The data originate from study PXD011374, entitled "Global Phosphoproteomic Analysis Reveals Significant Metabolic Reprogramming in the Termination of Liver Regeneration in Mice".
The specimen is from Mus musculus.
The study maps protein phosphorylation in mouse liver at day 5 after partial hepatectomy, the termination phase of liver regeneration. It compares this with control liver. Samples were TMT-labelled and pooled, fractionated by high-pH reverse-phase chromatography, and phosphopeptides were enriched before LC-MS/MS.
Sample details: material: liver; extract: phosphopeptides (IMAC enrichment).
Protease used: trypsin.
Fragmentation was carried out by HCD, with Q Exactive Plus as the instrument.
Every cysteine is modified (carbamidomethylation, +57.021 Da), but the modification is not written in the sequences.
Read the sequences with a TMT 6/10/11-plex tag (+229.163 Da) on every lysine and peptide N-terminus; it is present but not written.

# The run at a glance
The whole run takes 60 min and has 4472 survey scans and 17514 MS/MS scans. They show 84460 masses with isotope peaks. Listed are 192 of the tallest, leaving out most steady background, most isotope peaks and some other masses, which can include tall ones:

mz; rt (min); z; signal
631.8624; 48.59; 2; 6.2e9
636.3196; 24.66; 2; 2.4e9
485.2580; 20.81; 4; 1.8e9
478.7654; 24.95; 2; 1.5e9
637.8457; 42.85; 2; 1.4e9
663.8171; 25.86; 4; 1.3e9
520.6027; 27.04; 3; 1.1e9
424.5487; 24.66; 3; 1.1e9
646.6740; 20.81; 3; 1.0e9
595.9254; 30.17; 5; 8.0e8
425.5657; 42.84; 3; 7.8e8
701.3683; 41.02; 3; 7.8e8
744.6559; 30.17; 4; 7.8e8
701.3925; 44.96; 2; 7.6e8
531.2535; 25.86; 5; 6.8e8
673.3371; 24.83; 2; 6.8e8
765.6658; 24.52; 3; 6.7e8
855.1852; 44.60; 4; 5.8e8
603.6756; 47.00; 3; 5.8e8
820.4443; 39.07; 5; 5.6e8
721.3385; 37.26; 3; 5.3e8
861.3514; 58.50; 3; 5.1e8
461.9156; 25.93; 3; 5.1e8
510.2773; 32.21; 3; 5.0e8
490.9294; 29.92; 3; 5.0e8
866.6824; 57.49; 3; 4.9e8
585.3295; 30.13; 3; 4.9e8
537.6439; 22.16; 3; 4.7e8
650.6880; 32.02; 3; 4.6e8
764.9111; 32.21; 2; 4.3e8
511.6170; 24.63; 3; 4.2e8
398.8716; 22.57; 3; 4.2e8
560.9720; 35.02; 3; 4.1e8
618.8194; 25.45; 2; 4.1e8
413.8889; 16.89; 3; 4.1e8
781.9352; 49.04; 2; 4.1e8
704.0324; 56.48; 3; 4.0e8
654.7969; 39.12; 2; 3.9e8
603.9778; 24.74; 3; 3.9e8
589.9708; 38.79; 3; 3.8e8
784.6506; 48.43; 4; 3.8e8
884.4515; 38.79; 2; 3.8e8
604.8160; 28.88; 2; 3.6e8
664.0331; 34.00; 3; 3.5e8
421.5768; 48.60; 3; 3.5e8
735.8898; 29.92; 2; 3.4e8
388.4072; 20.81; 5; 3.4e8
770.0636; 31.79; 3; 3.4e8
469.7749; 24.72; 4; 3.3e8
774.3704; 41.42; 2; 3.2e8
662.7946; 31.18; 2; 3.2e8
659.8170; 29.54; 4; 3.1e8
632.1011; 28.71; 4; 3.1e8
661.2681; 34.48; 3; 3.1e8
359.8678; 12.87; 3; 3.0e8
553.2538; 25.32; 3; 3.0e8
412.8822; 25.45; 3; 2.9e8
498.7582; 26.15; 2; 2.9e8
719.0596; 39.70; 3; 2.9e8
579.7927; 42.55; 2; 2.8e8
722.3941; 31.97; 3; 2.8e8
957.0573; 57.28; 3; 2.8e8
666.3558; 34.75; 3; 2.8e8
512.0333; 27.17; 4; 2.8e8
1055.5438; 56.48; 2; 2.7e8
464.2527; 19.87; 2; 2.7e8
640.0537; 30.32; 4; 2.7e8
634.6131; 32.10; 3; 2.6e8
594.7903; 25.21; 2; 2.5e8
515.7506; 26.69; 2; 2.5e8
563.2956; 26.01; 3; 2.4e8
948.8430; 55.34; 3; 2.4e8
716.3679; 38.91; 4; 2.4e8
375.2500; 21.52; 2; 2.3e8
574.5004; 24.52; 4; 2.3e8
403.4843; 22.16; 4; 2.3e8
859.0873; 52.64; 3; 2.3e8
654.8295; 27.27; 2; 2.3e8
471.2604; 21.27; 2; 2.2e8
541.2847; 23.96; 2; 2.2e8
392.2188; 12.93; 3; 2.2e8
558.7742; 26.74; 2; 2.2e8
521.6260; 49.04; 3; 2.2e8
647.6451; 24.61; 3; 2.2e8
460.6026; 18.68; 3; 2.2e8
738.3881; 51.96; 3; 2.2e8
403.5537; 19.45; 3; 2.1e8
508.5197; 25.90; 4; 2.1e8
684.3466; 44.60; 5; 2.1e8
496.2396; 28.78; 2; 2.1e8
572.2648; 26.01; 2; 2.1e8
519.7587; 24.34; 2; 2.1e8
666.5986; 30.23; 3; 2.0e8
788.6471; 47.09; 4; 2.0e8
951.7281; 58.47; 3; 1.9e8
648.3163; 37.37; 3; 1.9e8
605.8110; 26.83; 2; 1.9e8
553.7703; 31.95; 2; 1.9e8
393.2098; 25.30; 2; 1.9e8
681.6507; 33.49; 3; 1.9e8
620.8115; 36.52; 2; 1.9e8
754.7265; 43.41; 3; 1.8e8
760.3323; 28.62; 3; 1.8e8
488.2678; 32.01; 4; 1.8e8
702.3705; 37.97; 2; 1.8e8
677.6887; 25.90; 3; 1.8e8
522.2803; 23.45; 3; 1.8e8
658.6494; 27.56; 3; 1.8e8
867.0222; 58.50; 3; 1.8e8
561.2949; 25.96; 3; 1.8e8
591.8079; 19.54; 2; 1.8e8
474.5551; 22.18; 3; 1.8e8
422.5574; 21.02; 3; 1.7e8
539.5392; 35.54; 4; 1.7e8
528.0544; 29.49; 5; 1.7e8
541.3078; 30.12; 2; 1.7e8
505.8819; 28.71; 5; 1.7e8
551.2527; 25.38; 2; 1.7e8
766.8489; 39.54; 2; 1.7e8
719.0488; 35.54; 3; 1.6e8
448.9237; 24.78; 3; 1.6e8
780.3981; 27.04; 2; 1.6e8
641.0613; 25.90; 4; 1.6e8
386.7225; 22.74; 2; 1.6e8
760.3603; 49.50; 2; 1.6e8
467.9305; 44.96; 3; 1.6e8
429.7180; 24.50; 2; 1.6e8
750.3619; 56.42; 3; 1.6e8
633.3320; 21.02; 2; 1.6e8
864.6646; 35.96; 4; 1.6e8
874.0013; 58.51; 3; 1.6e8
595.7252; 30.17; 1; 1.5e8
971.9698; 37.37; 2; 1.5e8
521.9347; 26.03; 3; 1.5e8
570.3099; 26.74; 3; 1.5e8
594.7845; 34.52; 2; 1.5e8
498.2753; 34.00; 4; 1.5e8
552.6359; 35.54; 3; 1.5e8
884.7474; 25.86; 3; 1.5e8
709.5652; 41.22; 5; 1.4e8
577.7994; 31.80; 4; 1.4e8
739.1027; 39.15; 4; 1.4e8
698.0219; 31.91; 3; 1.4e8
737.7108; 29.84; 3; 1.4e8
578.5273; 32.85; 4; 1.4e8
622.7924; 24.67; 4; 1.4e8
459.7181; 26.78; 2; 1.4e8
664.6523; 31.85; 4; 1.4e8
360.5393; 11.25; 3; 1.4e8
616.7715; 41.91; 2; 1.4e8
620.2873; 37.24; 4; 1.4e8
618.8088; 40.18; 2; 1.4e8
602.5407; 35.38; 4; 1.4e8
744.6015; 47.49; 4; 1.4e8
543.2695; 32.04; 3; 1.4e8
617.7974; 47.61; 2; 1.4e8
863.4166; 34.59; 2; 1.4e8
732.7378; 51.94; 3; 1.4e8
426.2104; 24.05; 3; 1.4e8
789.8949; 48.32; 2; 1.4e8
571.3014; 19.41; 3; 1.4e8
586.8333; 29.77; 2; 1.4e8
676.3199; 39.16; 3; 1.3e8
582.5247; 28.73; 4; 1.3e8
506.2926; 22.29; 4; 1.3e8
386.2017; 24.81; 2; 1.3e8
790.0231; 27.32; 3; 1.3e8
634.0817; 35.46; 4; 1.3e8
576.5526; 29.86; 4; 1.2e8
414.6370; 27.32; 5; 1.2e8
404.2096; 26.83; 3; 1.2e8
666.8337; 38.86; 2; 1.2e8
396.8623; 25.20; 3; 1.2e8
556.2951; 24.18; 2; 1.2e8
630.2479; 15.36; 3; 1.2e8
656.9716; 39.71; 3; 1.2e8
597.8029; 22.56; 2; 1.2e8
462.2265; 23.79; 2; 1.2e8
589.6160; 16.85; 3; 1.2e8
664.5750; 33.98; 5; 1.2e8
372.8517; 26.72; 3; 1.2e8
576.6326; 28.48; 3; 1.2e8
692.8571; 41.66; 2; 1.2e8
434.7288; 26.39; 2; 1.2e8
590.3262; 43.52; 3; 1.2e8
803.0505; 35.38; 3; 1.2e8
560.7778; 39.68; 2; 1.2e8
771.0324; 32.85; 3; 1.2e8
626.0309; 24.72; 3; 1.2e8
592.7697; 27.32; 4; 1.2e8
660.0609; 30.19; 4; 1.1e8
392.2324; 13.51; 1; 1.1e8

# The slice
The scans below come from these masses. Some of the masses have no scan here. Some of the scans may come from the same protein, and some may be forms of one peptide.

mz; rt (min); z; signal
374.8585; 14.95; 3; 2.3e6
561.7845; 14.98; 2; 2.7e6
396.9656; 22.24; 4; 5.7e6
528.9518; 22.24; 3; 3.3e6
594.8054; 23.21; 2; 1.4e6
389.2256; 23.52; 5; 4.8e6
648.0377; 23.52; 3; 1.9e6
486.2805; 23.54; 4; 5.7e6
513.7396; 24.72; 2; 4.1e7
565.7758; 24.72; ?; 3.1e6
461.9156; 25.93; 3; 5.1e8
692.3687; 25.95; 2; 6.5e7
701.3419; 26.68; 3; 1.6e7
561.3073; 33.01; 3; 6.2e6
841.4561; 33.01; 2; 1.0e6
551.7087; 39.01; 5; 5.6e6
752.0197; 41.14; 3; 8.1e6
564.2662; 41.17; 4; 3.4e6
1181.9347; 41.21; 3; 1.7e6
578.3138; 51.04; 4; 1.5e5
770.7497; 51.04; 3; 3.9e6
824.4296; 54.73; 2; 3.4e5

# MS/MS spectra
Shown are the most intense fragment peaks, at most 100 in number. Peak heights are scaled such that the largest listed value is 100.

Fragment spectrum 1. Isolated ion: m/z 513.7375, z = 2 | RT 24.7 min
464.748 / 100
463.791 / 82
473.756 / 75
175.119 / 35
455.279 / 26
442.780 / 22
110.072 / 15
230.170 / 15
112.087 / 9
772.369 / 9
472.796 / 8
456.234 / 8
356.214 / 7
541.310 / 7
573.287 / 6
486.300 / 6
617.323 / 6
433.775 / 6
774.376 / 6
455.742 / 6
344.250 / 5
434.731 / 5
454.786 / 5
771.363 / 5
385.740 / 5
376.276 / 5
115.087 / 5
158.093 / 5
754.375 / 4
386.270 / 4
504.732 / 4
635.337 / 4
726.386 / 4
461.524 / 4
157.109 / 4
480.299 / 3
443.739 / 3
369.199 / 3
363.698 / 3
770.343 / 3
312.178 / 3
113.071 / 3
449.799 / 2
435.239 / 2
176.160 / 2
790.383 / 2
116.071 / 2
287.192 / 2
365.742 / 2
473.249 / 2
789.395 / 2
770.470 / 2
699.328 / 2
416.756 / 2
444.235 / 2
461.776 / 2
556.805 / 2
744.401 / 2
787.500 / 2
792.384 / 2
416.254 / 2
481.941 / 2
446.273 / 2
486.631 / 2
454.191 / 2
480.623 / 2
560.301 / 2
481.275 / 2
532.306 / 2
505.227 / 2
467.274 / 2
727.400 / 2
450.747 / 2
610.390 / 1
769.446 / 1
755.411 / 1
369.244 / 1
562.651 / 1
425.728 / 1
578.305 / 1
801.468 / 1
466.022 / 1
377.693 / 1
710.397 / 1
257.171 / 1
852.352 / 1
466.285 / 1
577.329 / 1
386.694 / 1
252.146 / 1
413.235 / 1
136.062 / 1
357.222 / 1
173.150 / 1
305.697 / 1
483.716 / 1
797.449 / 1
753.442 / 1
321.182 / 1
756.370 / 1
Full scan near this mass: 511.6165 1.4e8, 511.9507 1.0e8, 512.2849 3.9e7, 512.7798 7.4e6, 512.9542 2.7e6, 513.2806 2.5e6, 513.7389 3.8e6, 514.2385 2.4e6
Fragment matches:
| m/z | ion |
|---|---|
| 175.119 | y1 +R |
| 312.178 | y2 +H |
| 369.199 | y3 +G |
| 573.287 | y5 +GF |
| 287.192 | b1 +G |
| 454.191 | b2 +S(+79.97) |
| 157.109 | y1-H2O |
| 158.093 | y1-NH3 |
| 356.214 | b2-H3PO4 |
| 413.235 | b3-H3PO4 |
| 560.301 | b4-H3PO4 |
| 617.323 | b5-H3PO4 |
| 377.693 | b6-H3PO4++ |
| 464.748 | parent-H3PO4++ |
| 504.732 | parent-H2O++ |
| 505.227 | parent-NH3++ |
| 110.072 | imm H |
| 112.087 | imm R-NH3 |
| 230.170 | intact tag |
Leading candidate: GS(+79.97)GFGHR (0.90)
From: Gap junction beta-1 protein (Gjb1, P28230)

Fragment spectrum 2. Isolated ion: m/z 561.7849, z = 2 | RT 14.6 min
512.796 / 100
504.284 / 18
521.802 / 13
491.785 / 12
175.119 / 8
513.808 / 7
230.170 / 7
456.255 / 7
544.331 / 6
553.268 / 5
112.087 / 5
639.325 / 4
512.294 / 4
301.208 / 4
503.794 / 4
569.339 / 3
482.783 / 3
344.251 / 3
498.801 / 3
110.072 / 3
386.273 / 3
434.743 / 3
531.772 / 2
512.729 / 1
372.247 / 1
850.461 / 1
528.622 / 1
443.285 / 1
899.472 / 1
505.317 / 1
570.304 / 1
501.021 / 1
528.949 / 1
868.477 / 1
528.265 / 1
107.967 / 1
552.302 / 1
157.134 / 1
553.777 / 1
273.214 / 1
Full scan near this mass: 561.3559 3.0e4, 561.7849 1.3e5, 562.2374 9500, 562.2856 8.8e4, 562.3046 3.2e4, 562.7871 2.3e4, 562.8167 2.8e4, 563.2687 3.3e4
Fragment matches:
| m/z | ion |
|---|---|
| 175.119 | y1 +R |
| 456.255 | y4 +PPS |
| 570.304 | y5 +N |
| 386.273 | b1 +R |
| 553.268 | b2 +S(+79.97) |
| 569.339 | b3-H3PO4 |
| 850.461 | b6-H3PO4 |
| 639.325 | a3 |
| 512.796 | parent-H3PO4++ |
| 112.087 | imm R-NH3 |
| 230.170 | intact tag |
Leading candidate: RS(+79.97)NPPSR (0.95)
From: Gap junction beta-1 protein (Gjb1, P28230)

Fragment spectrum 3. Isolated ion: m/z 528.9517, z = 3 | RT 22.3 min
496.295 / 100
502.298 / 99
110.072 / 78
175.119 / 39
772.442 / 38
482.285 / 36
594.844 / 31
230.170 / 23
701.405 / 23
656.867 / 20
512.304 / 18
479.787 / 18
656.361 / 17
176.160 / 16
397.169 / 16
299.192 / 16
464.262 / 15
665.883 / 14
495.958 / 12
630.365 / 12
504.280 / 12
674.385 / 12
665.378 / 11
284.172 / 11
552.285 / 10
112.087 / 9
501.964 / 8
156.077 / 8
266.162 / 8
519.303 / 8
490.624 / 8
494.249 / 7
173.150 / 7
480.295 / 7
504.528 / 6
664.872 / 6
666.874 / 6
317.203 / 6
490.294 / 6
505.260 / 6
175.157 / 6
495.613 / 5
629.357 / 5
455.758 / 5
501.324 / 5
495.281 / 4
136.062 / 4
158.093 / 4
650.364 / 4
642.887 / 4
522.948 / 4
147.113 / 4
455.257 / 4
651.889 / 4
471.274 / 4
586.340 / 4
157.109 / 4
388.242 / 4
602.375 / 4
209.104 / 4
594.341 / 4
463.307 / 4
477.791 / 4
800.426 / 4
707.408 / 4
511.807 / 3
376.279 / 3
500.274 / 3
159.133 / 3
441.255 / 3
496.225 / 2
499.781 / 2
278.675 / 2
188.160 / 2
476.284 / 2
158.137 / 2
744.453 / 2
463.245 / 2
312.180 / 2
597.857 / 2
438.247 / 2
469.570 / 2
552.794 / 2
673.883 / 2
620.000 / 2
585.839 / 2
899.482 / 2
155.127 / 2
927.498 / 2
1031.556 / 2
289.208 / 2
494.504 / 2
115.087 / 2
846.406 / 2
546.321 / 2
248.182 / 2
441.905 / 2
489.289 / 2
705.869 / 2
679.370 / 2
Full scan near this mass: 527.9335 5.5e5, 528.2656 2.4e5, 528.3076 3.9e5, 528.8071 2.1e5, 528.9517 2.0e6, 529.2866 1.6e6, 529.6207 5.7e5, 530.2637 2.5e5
Fragment matches:
| m/z | ion |
|---|---|
| 175.119 | y1 +R |
| 312.180 | y2 +H |
| 482.285 | y4 +LG |
| 477.791 | y6++ +KD |
| 546.321 | y7++ +H |
| 594.844 | y8++ +P |
| 397.169 | b1 +S(+79.97) |
| 552.285 | b5++ |
| 705.869 | b8++ +LGH |
| 157.109 | y1-H2O |
| 158.093 | y1-NH3 |
| 585.839 | y8-H2O++ |
| 496.295 | parent-H3PO4+++ |
| 522.948 | parent-H2O+++ |
| 707.408 | int. PHKD |
| 110.072 | imm H |
| 112.087 | imm R-NH3 |
| 230.170 | intact tag |
Leading candidate: S(+79.97)PHKDLGHR (0.98)
From: UBX domain-containing protein 7 (Ubxn7, Q6P5G6)

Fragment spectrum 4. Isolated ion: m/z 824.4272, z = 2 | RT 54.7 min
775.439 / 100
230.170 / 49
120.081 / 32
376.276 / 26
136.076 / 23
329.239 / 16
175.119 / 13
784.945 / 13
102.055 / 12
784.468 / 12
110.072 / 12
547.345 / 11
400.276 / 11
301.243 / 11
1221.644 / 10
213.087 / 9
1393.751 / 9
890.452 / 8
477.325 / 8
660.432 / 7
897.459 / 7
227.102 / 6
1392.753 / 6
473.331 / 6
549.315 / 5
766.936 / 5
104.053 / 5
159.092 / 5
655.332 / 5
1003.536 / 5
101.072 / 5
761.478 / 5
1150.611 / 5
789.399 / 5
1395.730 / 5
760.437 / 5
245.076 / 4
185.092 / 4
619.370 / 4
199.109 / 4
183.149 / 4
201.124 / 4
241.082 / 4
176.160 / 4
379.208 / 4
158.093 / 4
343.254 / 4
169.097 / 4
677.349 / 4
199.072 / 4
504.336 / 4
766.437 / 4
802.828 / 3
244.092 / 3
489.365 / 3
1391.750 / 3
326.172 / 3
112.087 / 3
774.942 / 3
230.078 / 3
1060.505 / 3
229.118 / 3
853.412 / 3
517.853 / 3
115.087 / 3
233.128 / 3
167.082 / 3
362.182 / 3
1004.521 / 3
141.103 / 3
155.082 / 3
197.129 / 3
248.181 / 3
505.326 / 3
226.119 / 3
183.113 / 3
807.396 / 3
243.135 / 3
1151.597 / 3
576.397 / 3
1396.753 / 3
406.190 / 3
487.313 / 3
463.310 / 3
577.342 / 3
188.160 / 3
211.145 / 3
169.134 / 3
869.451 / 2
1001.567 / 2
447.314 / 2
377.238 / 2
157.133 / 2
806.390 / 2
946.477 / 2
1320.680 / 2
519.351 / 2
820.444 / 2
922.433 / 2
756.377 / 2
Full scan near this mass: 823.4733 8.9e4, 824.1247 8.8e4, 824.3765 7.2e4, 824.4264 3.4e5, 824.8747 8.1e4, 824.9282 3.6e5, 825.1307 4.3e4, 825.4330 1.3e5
Fragment matches:
| m/z | ion |
|---|---|
| 175.119 | y1 +R |
| 379.208 | y3 +GF |
| 549.315 | y5 +GI |
| 329.239 | b1 +V |
| 400.276 | b2 +A |
| 547.345 | b3 +F |
| 660.432 | b4 +I |
| 761.478 | b5 +T |
| 158.093 | y1-NH3 |
| 362.182 | y3-NH3 |
| 789.399 | y9-H3PO4 |
| 890.452 | y10-H3PO4 |
| 1003.536 | y11-H3PO4 |
| 1150.611 | y12-H3PO4 |
| 1221.644 | y13-H3PO4 |
| 1001.567 | b9-H3PO4 |
| 301.243 | a1 |
| 519.351 | a3 |
| 775.439 | parent-H3PO4++ |
| 112.087 | imm R-NH3 |
| 120.081 | imm F |
| 230.170 | intact tag |
Leading candidate: VAFITGGGS(+79.97)GIGFR (0.99)
From: Peroxisomal 2,4-dienoyl-CoA reductase [(3E)-enoyl-CoA-producing] (Decr2, Q9WV68)

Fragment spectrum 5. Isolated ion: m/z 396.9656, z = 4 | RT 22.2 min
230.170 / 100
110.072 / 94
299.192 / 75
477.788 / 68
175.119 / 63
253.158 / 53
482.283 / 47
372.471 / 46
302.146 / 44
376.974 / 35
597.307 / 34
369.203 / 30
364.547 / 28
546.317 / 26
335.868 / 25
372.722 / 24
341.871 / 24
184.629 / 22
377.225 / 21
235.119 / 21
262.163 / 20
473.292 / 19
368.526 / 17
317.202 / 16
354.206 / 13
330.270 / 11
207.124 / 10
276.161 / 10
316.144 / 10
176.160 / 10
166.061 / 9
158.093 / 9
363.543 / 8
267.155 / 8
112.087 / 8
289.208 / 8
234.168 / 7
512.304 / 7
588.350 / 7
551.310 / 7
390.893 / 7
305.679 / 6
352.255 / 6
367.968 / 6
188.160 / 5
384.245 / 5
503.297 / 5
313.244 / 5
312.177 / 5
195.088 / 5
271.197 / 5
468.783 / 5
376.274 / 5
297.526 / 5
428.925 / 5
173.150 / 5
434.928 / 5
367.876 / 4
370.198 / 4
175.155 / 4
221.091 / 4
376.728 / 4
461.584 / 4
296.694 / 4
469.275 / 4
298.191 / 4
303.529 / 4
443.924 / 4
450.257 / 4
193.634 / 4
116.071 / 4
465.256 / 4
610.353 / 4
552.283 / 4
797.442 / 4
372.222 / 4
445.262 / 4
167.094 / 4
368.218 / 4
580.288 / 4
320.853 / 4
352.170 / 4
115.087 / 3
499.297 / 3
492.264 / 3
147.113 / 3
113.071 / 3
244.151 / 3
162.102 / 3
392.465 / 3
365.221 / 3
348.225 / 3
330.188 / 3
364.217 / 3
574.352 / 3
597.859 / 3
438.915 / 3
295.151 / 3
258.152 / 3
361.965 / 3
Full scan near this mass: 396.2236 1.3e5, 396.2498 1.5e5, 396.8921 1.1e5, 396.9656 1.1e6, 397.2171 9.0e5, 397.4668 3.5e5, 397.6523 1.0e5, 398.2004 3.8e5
Same neutral mass as scan 3, in a different charge state and at about the same time. The peaks in common include scan 3's b5++, y1, y2, y4, y6++ and y7++.
Fragment matches:
| m/z | ion |
|---|---|
| 175.119 | y1 +R |
| 312.177 | y2 +H |
| 369.203 | y3 +G |
| 482.283 | y4 +L |
| 597.307 | y5 +D |
| 477.788 | y6++ +K |
| 546.317 | y7++ +H |
| 364.547 | y7+++ |
| 316.144 | b3++ +S(+79.97)PH |
| 330.188 | b4+++ +K |
| 552.283 | b5++ +D |
| 368.526 | b5+++ |
| 158.093 | y1-NH3 |
| 295.151 | y2-NH3 |
| 352.170 | y3-NH3 |
| 465.256 | y4-NH3 |
| 580.288 | y5-NH3 |
| 468.783 | y6-H2O++ |
| 469.275 | y6-NH3++ |
| 267.155 | b3-H3PO4++ |
| 503.297 | b5-H3PO4++ |
| 588.350 | b7-H3PO4++ |
| 372.471 | parent-H3PO4++++ |
| 392.465 | parent-H2O++++ |
| 610.353 | int. HKD |
| 110.072 | imm H |
| 112.087 | imm R-NH3 |
| 230.170 | intact tag |
| 372.722 | parent-H3PO4++++ 13C |
Leading candidate: S(+79.97)PHKDLGHR (0.99)
From: UBX domain-containing protein 7 (Ubxn7, Q6P5G6)

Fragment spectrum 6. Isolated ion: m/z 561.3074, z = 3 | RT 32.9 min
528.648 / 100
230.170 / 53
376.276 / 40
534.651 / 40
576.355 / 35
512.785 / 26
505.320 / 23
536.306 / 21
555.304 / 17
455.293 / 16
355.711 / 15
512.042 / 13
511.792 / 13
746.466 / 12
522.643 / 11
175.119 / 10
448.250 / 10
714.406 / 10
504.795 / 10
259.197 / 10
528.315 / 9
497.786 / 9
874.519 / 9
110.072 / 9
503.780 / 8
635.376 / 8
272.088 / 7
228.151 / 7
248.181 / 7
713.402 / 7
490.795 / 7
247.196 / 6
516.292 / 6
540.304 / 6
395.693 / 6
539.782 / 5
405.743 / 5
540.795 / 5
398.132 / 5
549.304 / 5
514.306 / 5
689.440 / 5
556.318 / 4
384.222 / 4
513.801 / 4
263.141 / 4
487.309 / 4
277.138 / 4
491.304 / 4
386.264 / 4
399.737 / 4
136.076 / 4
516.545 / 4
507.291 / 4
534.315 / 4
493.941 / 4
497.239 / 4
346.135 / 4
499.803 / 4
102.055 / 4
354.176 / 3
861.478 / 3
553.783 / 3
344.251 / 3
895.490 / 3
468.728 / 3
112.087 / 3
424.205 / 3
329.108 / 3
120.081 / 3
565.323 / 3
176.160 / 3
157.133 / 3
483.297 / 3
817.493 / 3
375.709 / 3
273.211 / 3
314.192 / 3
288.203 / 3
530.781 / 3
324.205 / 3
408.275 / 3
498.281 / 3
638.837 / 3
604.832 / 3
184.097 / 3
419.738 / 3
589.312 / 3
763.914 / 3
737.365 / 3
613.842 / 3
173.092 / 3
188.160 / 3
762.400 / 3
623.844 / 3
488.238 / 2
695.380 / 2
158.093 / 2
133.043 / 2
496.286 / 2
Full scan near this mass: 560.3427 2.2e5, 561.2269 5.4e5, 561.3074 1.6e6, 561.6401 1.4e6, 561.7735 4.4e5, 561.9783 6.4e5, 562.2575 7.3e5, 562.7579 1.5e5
Fragment matches:
| m/z | ion |
|---|---|
| 376.276 | y1 +K |
| 505.320 | y2 +E |
| 576.355 | y3 +A |
| 689.440 | y4 +L |
| 746.466 | y5 +G |
| 817.493 | y6 +A |
| 874.519 | y7 +G |
| 565.323 | y10++ +PGT |
| 277.138 | b2++ +RS(+79.97) |
| 354.176 | b4++ +PG |
| 468.728 | b7++ +TGA |
| 497.239 | b8++ +G |
| 553.783 | b9++ +L |
| 487.309 | y2-H2O |
| 556.318 | y10-H2O++ |
| 455.293 | b2-H3PO4 |
| 228.151 | b2-H3PO4++ |
| 355.711 | b5-H3PO4++ |
| 395.693 | b5-H2O++ |
| 384.222 | b6-H3PO4++ |
| 424.205 | b6-H2O++ |
| 419.738 | b7-H3PO4++ |
| 895.490 | b8-H3PO4 |
| 448.250 | b8-H3PO4++ |
| 488.238 | b8-H2O++ |
| 504.795 | b9-H3PO4++ |
| 604.832 | b11-H3PO4++ |
| 528.648 | parent-H3PO4+++ |
| 555.304 | parent-H2O+++ |
| 102.055 | imm E |
| 112.087 | imm R-NH3 |
| 230.170 | intact tag |
Leading candidate: RS(+79.97)PGTGAGLAEK (0.98)
From: Gap junction beta-1 protein (Gjb1, P28230)

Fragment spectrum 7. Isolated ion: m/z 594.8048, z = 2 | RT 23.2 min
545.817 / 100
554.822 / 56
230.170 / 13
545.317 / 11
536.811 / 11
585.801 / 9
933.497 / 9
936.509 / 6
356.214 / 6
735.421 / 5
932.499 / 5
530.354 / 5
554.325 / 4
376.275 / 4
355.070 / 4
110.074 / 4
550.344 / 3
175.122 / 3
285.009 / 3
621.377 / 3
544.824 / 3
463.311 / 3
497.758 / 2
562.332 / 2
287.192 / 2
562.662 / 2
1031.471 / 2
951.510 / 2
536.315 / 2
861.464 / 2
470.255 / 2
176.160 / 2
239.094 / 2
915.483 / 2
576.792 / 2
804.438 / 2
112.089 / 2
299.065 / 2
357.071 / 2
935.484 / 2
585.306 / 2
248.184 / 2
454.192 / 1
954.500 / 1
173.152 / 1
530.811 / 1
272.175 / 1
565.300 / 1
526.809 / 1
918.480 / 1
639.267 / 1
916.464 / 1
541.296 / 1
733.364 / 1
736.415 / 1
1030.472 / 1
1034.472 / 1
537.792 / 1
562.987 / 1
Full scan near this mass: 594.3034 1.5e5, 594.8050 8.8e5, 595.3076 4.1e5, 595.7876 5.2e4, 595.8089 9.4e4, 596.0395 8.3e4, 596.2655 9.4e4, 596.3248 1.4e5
Fragment matches:
| m/z | ion |
|---|---|
| 376.275 | y1 +K |
| 463.311 | y2 +S |
| 550.344 | y3 +S |
| 621.377 | y4 +A |
| 735.421 | y5 +N |
| 287.192 | b1 +G |
| 454.192 | b2 +S(+79.97) |
| 639.267 | b4 +NA |
| 804.438 | y6-H3PO4 |
| 356.214 | b2-H3PO4 |
| 470.255 | b3-H3PO4 |
| 541.296 | b4-H3PO4 |
| 545.817 | parent-H3PO4++ |
| 585.801 | parent-H2O++ |
| 230.170 | intact tag |
Leading candidate: GS(+79.97)NASSK (0.99)
From: Peroxisomal 2,4-dienoyl-CoA reductase [(3E)-enoyl-CoA-producing] (Decr2, Q9WV68)

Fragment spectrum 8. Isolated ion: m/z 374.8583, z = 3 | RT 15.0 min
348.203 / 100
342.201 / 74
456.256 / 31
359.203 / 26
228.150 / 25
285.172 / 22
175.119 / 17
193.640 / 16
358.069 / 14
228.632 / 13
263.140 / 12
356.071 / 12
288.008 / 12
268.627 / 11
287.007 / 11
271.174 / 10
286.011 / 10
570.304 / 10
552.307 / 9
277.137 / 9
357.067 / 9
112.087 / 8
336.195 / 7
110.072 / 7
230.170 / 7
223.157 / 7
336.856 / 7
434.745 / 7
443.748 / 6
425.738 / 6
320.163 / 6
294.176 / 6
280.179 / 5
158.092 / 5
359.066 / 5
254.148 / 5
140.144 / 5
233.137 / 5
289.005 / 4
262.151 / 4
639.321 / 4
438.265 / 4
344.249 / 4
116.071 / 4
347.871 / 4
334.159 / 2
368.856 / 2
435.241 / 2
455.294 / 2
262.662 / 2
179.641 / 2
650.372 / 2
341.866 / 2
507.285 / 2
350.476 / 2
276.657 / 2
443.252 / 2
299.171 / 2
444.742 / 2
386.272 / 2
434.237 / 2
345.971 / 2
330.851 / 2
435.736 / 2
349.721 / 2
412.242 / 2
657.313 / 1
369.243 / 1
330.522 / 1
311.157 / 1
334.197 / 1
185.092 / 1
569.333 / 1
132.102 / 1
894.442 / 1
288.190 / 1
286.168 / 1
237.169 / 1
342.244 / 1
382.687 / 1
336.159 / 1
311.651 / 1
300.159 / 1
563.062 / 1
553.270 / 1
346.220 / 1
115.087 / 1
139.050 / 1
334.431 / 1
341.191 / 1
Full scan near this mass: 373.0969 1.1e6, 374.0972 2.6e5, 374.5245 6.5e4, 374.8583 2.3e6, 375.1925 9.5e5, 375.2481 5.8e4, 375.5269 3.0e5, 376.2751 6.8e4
Same neutral mass as scan 2, at another charge and at about the same time. Shared peaks include scan 2's b1, b2, y1, y4 and y5.
Fragment matches:
| m/z | ion |
|---|---|
| 175.119 | y1 +R |
| 262.151 | y2 +S |
| 359.203 | y3 +P |
| 456.256 | y4 +P |
| 228.632 | y4++ |
| 570.304 | y5 +N |
| 386.272 | b1 +R |
| 193.640 | b1++ |
| 553.270 | b2 +S(+79.97) |
| 277.137 | b2++ |
| 334.159 | b3++ +N |
| 382.687 | b4++ +P |
| 158.092 | y1-NH3 |
| 341.191 | y3-H2O |
| 320.163 | y6-H3PO4++ |
| 455.294 | b2-H3PO4 |
| 228.150 | b2-H3PO4++ |
| 268.627 | b2-NH3++ |
| 569.333 | b3-H3PO4 |
| 285.172 | b3-H3PO4++ |
| 425.738 | b6-H3PO4++ |
| 639.321 | a3 |
| 342.201 | parent-H3PO4+++ |
| 368.856 | parent-H2O+++ |
| 185.092 | int. PS |
| 112.087 | imm R-NH3 |
| 230.170 | intact tag |
Leading candidate: RS(+79.97)NPPSR (0.99)
From: Gap junction beta-1 protein (Gjb1, P28230)

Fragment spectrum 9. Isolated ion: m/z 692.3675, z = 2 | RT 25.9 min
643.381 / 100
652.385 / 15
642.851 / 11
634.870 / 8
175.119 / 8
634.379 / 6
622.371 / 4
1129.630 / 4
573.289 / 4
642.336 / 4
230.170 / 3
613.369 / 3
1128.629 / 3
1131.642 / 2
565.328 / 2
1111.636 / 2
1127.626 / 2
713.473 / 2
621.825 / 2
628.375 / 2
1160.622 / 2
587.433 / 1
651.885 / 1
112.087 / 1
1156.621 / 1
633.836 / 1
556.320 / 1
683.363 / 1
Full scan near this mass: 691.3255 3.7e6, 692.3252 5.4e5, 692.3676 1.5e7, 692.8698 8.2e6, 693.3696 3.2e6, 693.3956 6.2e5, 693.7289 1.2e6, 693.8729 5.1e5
Fragment matches:
| m/z | ion |
|---|---|
| 175.119 | y1 +R |
| 573.289 | y5 |
| 587.433 | b1 +K |
| 713.473 | b3-H3PO4 |
| 1111.636 | b7-H3PO4 |
| 556.320 | b7-H3PO4++ |
| 643.381 | parent-H3PO4++ |
| 683.363 | parent-H2O++ |
| 112.087 | imm R-NH3 |
| 230.170 | intact tag |
Leading candidate: KGS(+79.97)GFGHR (0.90)
From: Gap junction beta-1 protein (Gjb1, P28230)

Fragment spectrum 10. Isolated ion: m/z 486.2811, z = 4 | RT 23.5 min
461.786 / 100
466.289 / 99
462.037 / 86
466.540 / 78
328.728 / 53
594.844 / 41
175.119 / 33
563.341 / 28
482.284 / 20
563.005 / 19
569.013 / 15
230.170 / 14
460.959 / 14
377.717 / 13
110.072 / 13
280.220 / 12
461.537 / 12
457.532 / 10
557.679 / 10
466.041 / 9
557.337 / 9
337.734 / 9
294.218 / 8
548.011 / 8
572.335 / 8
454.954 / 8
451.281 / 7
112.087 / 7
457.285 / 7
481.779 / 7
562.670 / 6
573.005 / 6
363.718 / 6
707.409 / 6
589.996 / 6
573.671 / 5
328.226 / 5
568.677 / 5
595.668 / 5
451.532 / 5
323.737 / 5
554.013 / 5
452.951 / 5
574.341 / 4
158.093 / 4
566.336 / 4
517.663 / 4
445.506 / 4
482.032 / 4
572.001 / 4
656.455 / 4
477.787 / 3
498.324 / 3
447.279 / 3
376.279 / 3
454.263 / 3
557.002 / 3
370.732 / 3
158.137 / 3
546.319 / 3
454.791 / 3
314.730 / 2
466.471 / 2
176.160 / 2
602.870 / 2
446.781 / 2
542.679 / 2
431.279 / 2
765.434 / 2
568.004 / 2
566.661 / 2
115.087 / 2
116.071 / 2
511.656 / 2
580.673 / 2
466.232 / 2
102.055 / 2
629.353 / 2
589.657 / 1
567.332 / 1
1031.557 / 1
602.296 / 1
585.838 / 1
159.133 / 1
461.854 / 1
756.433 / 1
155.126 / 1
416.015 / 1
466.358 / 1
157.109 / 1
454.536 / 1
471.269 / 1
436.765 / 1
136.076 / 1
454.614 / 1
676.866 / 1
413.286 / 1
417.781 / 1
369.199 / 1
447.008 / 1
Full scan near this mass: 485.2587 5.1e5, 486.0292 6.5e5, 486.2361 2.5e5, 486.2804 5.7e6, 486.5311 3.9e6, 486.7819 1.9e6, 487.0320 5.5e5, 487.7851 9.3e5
Against scan 5, this peptide measures about 357.26 Da heavier. Shared peaks include scan 5's y1, y3, y4, y6++ and y7++.
Fragment matches:
| m/z | ion |
|---|---|
| 175.119 | y1 +R |
| 369.199 | y3 +GH |
| 482.284 | y4 +L |
| 477.787 | y6++ +KD |
| 546.319 | y7++ +H |
| 594.844 | y8++ +P |
| 294.218 | b1++ +K |
| 377.717 | b2++ +S(+79.97) |
| 589.996 | b9+++ |
| 157.109 | y1-H2O |
| 158.093 | y1-NH3 |
| 585.838 | y8-H2O++ |
| 629.353 | y9-H3PO4++ |
| 656.455 | b2-H3PO4 |
| 328.728 | b2-H3PO4++ |
| 461.786 | parent-H3PO4++++ |
| 481.779 | parent-H2O++++ |
| 707.409 | int. PHKD |
| 110.072 | imm H |
| 112.087 | imm R-NH3 |
| 230.170 | intact tag |
| 462.037 | parent-H3PO4++++ 13C |
| 482.032 | parent-H2O++++ 13C |
Leading candidate: KS(+79.97)PHKDLGHR (0.99)
From: UBX domain-containing protein 7 (Ubxn7, Q6P5G6)

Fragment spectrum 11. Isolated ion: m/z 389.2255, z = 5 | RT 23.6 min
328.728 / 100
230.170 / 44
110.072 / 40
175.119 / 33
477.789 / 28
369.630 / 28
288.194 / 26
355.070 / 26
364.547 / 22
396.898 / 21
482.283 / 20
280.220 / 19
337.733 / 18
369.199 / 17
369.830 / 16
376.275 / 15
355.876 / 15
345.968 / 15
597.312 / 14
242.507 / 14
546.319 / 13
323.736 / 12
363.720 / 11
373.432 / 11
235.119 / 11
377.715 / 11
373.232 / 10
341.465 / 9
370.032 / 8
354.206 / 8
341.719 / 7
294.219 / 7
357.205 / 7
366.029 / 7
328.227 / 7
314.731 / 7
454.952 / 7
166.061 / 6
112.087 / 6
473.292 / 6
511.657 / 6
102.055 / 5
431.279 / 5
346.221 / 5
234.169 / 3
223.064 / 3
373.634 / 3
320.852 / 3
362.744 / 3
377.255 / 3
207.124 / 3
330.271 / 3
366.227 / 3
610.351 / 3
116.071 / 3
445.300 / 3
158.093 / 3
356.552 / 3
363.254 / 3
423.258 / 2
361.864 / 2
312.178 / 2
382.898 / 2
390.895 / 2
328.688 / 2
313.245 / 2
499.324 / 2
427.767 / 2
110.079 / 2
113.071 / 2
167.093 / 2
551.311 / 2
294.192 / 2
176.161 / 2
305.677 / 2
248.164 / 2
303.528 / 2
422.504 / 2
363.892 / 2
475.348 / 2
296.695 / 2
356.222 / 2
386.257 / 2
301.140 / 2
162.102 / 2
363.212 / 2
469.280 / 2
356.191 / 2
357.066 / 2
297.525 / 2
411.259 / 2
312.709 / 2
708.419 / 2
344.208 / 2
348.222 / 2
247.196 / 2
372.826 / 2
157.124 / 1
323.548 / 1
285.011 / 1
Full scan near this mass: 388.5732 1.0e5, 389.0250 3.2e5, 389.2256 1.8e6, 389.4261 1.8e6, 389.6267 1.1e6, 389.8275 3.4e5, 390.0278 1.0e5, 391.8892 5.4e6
The same neutral mass as scan 10, at another charge and at about the same time. Shared peaks include that scan's b1++, b2++, y1, y3, y4, y6++ and y7++.
Fragment matches:
| m/z | ion |
|---|---|
| 175.119 | y1 +R |
| 312.178 | y2 +H |
| 369.199 | y3 +G |
| 482.283 | y4 +L |
| 597.312 | y5 +D |
| 477.789 | y6++ +K |
| 546.319 | y7++ +H |
| 364.547 | y7+++ |
| 396.898 | y8+++ +P |
| 294.219 | b1++ +K |
| 377.715 | b2++ +S(+79.97) |
| 158.093 | y1-NH3 |
| 469.280 | y6-NH3++ |
| 328.728 | b2-H3PO4++ |
| 377.255 | b3-H3PO4++ |
| 369.630 | parent-H3PO4^5 |
| 207.124 | int. PH-CO |
| 235.119 | int. PH |
| 445.300 | int. KD-CO |
| 473.292 | int. KD |
| 610.351 | int. HKD |
| 110.072 | imm H |
| 112.087 | imm R-NH3 |
| 230.170 | intact tag |
| 369.830 | parent-H3PO4^5 13C |
| 370.032 | parent-H3PO4^5 13C2 |
Leading candidate: KS(+79.97)PHKDLGHR (0.99)
From: UBX domain-containing protein 7 (Ubxn7, Q6P5G6)

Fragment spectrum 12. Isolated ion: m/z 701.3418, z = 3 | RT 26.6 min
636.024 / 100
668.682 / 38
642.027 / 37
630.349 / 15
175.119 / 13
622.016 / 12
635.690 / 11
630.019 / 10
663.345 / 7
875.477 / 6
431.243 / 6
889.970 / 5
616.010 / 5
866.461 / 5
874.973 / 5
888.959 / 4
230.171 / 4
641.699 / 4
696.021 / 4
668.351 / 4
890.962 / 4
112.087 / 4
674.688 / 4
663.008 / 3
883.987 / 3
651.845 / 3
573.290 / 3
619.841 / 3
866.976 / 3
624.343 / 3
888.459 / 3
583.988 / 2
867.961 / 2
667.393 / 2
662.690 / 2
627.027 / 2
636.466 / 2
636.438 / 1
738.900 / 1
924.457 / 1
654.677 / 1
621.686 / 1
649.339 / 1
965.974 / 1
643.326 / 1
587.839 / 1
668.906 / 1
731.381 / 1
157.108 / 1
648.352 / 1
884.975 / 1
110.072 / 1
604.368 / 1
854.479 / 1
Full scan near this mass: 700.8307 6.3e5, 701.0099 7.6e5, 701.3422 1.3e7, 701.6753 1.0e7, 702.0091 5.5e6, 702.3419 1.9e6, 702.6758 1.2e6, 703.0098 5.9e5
Fragment matches:
| m/z | ion |
|---|---|
| 175.119 | y1 +R |
| 573.290 | y5 |
| 431.243 | b2 +SN |
| 157.108 | y1-H2O |
| 604.368 | b7-H3PO4++ |
| 668.682 | parent-H3PO4+++ |
| 110.072 | imm H |
| 112.087 | imm R-NH3 |
| 230.171 | intact tag |
Leading candidate: SNPPS(+79.97)RKGS(+79.97)GFGHR (0.80) or S(+79.97)NPPSRKGS(+79.97)GFGHR (0.05)
Same sequence; the site is what is uncertain.
From: Gap junction beta-1 protein (Gjb1, P28230)

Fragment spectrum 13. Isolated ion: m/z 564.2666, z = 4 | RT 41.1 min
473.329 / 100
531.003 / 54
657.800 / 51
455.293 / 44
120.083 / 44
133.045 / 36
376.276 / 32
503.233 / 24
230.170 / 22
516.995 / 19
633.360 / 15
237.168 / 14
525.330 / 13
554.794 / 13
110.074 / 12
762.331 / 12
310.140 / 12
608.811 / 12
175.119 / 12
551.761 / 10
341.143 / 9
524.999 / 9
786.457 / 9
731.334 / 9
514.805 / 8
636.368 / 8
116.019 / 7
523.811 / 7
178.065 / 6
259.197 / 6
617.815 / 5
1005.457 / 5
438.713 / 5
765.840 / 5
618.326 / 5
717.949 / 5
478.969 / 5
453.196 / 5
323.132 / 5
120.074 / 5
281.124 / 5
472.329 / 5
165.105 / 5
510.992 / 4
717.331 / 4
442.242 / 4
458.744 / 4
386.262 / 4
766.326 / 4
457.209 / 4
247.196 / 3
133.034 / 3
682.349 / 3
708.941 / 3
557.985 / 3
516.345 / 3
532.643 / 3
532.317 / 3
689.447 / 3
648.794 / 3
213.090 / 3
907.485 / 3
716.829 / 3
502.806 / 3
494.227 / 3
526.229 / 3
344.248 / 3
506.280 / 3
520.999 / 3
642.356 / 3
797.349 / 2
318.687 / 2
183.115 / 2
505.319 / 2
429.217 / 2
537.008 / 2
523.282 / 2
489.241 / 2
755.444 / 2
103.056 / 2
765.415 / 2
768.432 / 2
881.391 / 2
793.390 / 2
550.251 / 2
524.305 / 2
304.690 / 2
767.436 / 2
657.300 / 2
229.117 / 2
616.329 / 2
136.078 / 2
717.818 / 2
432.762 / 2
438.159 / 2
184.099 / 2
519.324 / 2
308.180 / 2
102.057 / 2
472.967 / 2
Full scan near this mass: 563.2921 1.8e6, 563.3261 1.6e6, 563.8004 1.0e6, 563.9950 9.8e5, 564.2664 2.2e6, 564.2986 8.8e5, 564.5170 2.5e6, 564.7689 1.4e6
Fragment matches:
| m/z | ion |
|---|---|
| 376.276 | y1 +K |
| 473.329 | y2 +P |
| 237.168 | y2++ |
| 633.360 | y3 +C |
| 793.390 | y4 +C |
| 438.713 | b5++ |
| 1005.457 | b6 +E |
| 503.233 | b6++ |
| 551.761 | b7++ +P |
| 657.800 | b9++ +PD |
| 731.334 | b10++ +F |
| 616.329 | y3-NH3 |
| 455.293 | b2-H3PO4 |
| 907.485 | b6-H3PO4 |
| 494.227 | b6-H2O++ |
| 608.811 | b9-H3PO4++ |
| 648.794 | b9-H2O++ |
| 682.349 | b10-H3PO4++ |
| 310.140 | int. PPD |
| 453.196 | int. PPEE |
| 457.209 | int. PPDF |
| 550.251 | int. PPEEP |
| 120.083 | imm F |
| 230.170 | intact tag |
Leading candidate: RS(+79.97)PPEEPPDFCCPK (0.99)
From: NF-kappa-B essential modulator (Ikbkg, O88522)

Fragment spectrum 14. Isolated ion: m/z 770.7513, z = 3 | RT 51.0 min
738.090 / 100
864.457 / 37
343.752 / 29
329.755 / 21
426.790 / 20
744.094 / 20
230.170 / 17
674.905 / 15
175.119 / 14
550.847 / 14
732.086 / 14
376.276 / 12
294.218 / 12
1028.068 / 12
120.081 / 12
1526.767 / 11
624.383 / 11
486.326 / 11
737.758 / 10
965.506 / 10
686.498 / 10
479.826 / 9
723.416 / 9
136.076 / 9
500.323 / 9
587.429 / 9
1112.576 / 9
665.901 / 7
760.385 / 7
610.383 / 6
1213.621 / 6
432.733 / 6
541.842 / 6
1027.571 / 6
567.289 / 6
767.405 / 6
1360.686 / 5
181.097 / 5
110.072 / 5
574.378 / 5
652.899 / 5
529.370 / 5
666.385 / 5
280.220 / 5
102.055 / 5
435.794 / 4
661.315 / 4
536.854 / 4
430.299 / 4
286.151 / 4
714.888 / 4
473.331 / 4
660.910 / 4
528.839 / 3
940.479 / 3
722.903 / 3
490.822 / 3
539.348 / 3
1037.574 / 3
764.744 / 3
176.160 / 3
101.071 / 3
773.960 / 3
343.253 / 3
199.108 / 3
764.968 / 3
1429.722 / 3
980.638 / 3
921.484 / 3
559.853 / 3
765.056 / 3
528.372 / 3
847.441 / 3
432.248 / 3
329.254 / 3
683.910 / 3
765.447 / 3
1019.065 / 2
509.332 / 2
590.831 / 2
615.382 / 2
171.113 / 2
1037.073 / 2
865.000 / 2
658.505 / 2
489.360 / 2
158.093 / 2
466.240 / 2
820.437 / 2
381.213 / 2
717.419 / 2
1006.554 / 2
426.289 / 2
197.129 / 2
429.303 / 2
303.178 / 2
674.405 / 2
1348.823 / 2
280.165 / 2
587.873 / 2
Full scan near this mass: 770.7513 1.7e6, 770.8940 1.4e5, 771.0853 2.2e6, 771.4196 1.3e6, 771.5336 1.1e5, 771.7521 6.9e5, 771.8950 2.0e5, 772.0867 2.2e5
Fragment matches:
| m/z | ion |
|---|---|
| 175.119 | y1 +R |
| 303.178 | y2 +Q |
| 466.240 | y3 +Y |
| 567.289 | y4 +T |
| 767.405 | y6 +TV |
| 864.457 | y7 +P |
| 432.733 | y7++ |
| 965.506 | y8 +T |
| 1112.576 | y9 +F |
| 1213.621 | y10 +T |
| 1360.686 | y11 +F |
| 587.429 | b1 +K |
| 294.218 | b1++ |
| 686.498 | b2 +V |
| 343.752 | b2++ |
| 158.093 | y1-NH3 |
| 286.151 | y2-NH3 |
| 1429.722 | y12-H3PO4 |
| 1526.767 | y13-H3PO4 |
| 426.790 | b4-H3PO4++ |
| 500.323 | b5-H3PO4++ |
| 550.847 | b6-H3PO4++ |
| 590.831 | b6-H2O++ |
| 624.383 | b7-H3PO4++ |
| 674.905 | b8-H3PO4++ |
| 714.888 | b8-H2O++ |
| 773.960 | b10-H3PO4++ |
| 658.505 | a2 |
| 738.090 | parent-H3PO4+++ |
| 764.744 | parent-H2O+++ |
| 171.113 | int. TP-CO |
| 181.097 | int. TP-H2O |
| 197.129 | int. VP |
| 199.108 | int. TP |
| 101.071 | imm Q |
| 120.081 | imm F |
| 136.076 | imm Y |
| 230.170 | intact tag |
Leading candidate: KVPS(+79.97)FTFTPTVTYQR (0.99)
From: Roundabout homolog 1 (Robo1, O89026)

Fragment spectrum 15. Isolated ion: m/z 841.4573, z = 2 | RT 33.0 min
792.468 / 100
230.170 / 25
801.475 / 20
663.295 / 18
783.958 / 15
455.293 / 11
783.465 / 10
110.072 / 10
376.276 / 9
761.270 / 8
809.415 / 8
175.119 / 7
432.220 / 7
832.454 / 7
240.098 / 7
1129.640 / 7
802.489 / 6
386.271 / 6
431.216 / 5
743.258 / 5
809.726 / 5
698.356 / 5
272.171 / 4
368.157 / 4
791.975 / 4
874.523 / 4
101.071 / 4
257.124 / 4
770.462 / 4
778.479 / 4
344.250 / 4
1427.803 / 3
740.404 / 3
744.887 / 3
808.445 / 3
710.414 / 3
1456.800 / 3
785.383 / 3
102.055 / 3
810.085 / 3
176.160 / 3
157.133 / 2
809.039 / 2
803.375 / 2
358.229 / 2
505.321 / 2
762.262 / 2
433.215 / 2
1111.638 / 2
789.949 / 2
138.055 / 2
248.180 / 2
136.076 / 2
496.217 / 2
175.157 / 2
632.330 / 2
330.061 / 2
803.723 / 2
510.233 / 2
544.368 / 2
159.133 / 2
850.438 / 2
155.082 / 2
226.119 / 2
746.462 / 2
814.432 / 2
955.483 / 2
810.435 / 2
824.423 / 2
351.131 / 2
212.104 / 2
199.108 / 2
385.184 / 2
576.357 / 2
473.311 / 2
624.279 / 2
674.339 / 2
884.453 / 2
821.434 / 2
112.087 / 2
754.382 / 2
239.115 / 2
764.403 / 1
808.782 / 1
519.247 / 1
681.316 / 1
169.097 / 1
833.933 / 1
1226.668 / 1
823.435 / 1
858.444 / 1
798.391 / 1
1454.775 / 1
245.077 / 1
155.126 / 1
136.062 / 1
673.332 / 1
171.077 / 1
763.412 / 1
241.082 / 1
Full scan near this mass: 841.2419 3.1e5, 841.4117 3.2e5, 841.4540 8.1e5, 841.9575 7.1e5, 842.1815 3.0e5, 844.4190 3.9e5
Same neutral mass as scan 6, at another charge and at about the same time. Shared peaks include scan 6's y1, y2, y3, y5 and y7.
Fragment matches:
| m/z | ion |
|---|---|
| 376.276 | y1 +K |
| 505.321 | y2 +E |
| 576.357 | y3 +A |
| 746.462 | y5 +GL |
| 874.523 | y7 +GA |
| 1129.640 | y10 +PGT |
| 386.271 | b1 +R |
| 433.215 | b6++ |
| 1111.638 | y10-H2O |
| 455.293 | b2-H3PO4 |
| 710.414 | b5-H3PO4 |
| 792.468 | parent-H3PO4++ |
| 832.454 | parent-H2O++ |
| 102.055 | imm E |
| 112.087 | imm R-NH3 |
| 230.170 | intact tag |
Leading candidate: RS(+79.97)PGTGAGLAEK (0.95)
From: Gap junction beta-1 protein (Gjb1, P28230)

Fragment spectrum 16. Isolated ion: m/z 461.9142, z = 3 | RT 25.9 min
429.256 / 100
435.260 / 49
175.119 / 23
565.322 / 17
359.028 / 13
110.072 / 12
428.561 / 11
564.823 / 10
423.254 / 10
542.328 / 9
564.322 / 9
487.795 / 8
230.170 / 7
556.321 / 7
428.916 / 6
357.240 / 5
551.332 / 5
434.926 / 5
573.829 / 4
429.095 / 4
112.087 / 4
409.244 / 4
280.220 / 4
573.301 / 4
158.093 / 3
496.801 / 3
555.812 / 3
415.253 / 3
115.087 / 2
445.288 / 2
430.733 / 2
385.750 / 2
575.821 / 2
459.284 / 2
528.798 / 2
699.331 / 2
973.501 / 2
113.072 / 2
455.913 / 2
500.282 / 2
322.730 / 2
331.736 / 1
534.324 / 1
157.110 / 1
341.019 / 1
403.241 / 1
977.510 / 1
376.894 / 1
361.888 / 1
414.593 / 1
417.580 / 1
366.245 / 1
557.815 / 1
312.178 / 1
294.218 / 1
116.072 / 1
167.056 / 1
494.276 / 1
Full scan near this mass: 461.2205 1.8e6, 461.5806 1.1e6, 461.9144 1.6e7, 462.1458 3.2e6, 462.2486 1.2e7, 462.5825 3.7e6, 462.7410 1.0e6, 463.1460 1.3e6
Fragment matches:
| m/z | ion |
|---|---|
| 175.119 | y1 +R |
| 312.178 | y2 +H |
| 294.218 | b1++ +K |
| 322.730 | b2++ +G |
| 157.110 | y1-H2O |
| 158.093 | y1-NH3 |
| 699.331 | y7-H3PO4 |
| 357.240 | b3-H3PO4++ |
| 385.750 | b4-H3PO4++ |
| 459.284 | b5-H3PO4++ |
| 487.795 | b6-H3PO4++ |
| 556.321 | b7-H3PO4++ |
| 429.256 | parent-H3PO4+++ |
| 455.913 | parent-H2O+++ |
| 110.072 | imm H |
| 112.087 | imm R-NH3 |
| 230.170 | intact tag |
Leading candidate: KGS(+79.97)GFGHR (0.99)
From: Gap junction beta-1 protein (Gjb1, P28230)

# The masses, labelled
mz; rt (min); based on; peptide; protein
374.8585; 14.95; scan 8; RS(+79.97)NPPSR; Gjb1
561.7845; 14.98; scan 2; RS(+79.97)NPPSR; Gjb1
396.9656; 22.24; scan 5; S(+79.97)PHKDLGHR; Ubxn7
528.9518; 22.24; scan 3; S(+79.97)PHKDLGHR; Ubxn7
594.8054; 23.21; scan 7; GS(+79.97)NASSK; Decr2
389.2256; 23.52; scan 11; KS(+79.97)PHKDLGHR; Ubxn7
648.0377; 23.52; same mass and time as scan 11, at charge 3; KS(+79.97)PHKDLGHR; Ubxn7
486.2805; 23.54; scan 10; KS(+79.97)PHKDLGHR; Ubxn7
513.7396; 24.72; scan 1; GS(+79.97)GFGHR; Gjb1
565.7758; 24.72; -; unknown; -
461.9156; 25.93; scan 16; KGS(+79.97)GFGHR; Gjb1
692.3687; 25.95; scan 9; KGS(+79.97)GFGHR; Gjb1
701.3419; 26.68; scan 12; SNPPS(+79.97)RKGS(+79.97)GFGHR (site uncertain); Gjb1
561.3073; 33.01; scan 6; RS(+79.97)PGTGAGLAEK; Gjb1
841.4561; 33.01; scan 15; RS(+79.97)PGTGAGLAEK; Gjb1
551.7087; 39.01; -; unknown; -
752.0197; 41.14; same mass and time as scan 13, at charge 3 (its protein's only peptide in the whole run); RS(+79.97)PPEEPPDFCCPK; Ikbkg (rests on one peptide)
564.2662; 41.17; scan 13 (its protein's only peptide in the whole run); RS(+79.97)PPEEPPDFCCPK; Ikbkg (rests on one peptide)
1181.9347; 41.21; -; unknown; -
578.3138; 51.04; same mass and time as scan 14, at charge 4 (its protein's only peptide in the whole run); KVPS(+79.97)FTFTPTVTYQR; Robo1 (rests on one peptide)
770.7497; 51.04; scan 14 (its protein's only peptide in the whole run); KVPS(+79.97)FTFTPTVTYQR; Robo1 (rests on one peptide)
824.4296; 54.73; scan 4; VAFITGGGS(+79.97)GIGFR; Decr2

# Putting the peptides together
- Scans 1, 2, 6, 8, 9, 12, 15 and 16: 5 peptides of Gap junction beta-1 protein (Gjb1, P28230). These scans cover residues 224-238 and 265-276 of its 283 residues.
- Scans 3, 5, 10 and 11: 2 peptides of UBX domain-containing protein 7 (Ubxn7, Q6P5G6). These scans cover residues 327-336 of its 467 residues.
- Scans 4 and 7: 2 peptides of Peroxisomal 2,4-dienoyl-CoA reductase [(3E)-enoyl-CoA-producing] (Decr2, Q9WV68). These scans cover residues 30-43 and 222-228 of its 292 residues.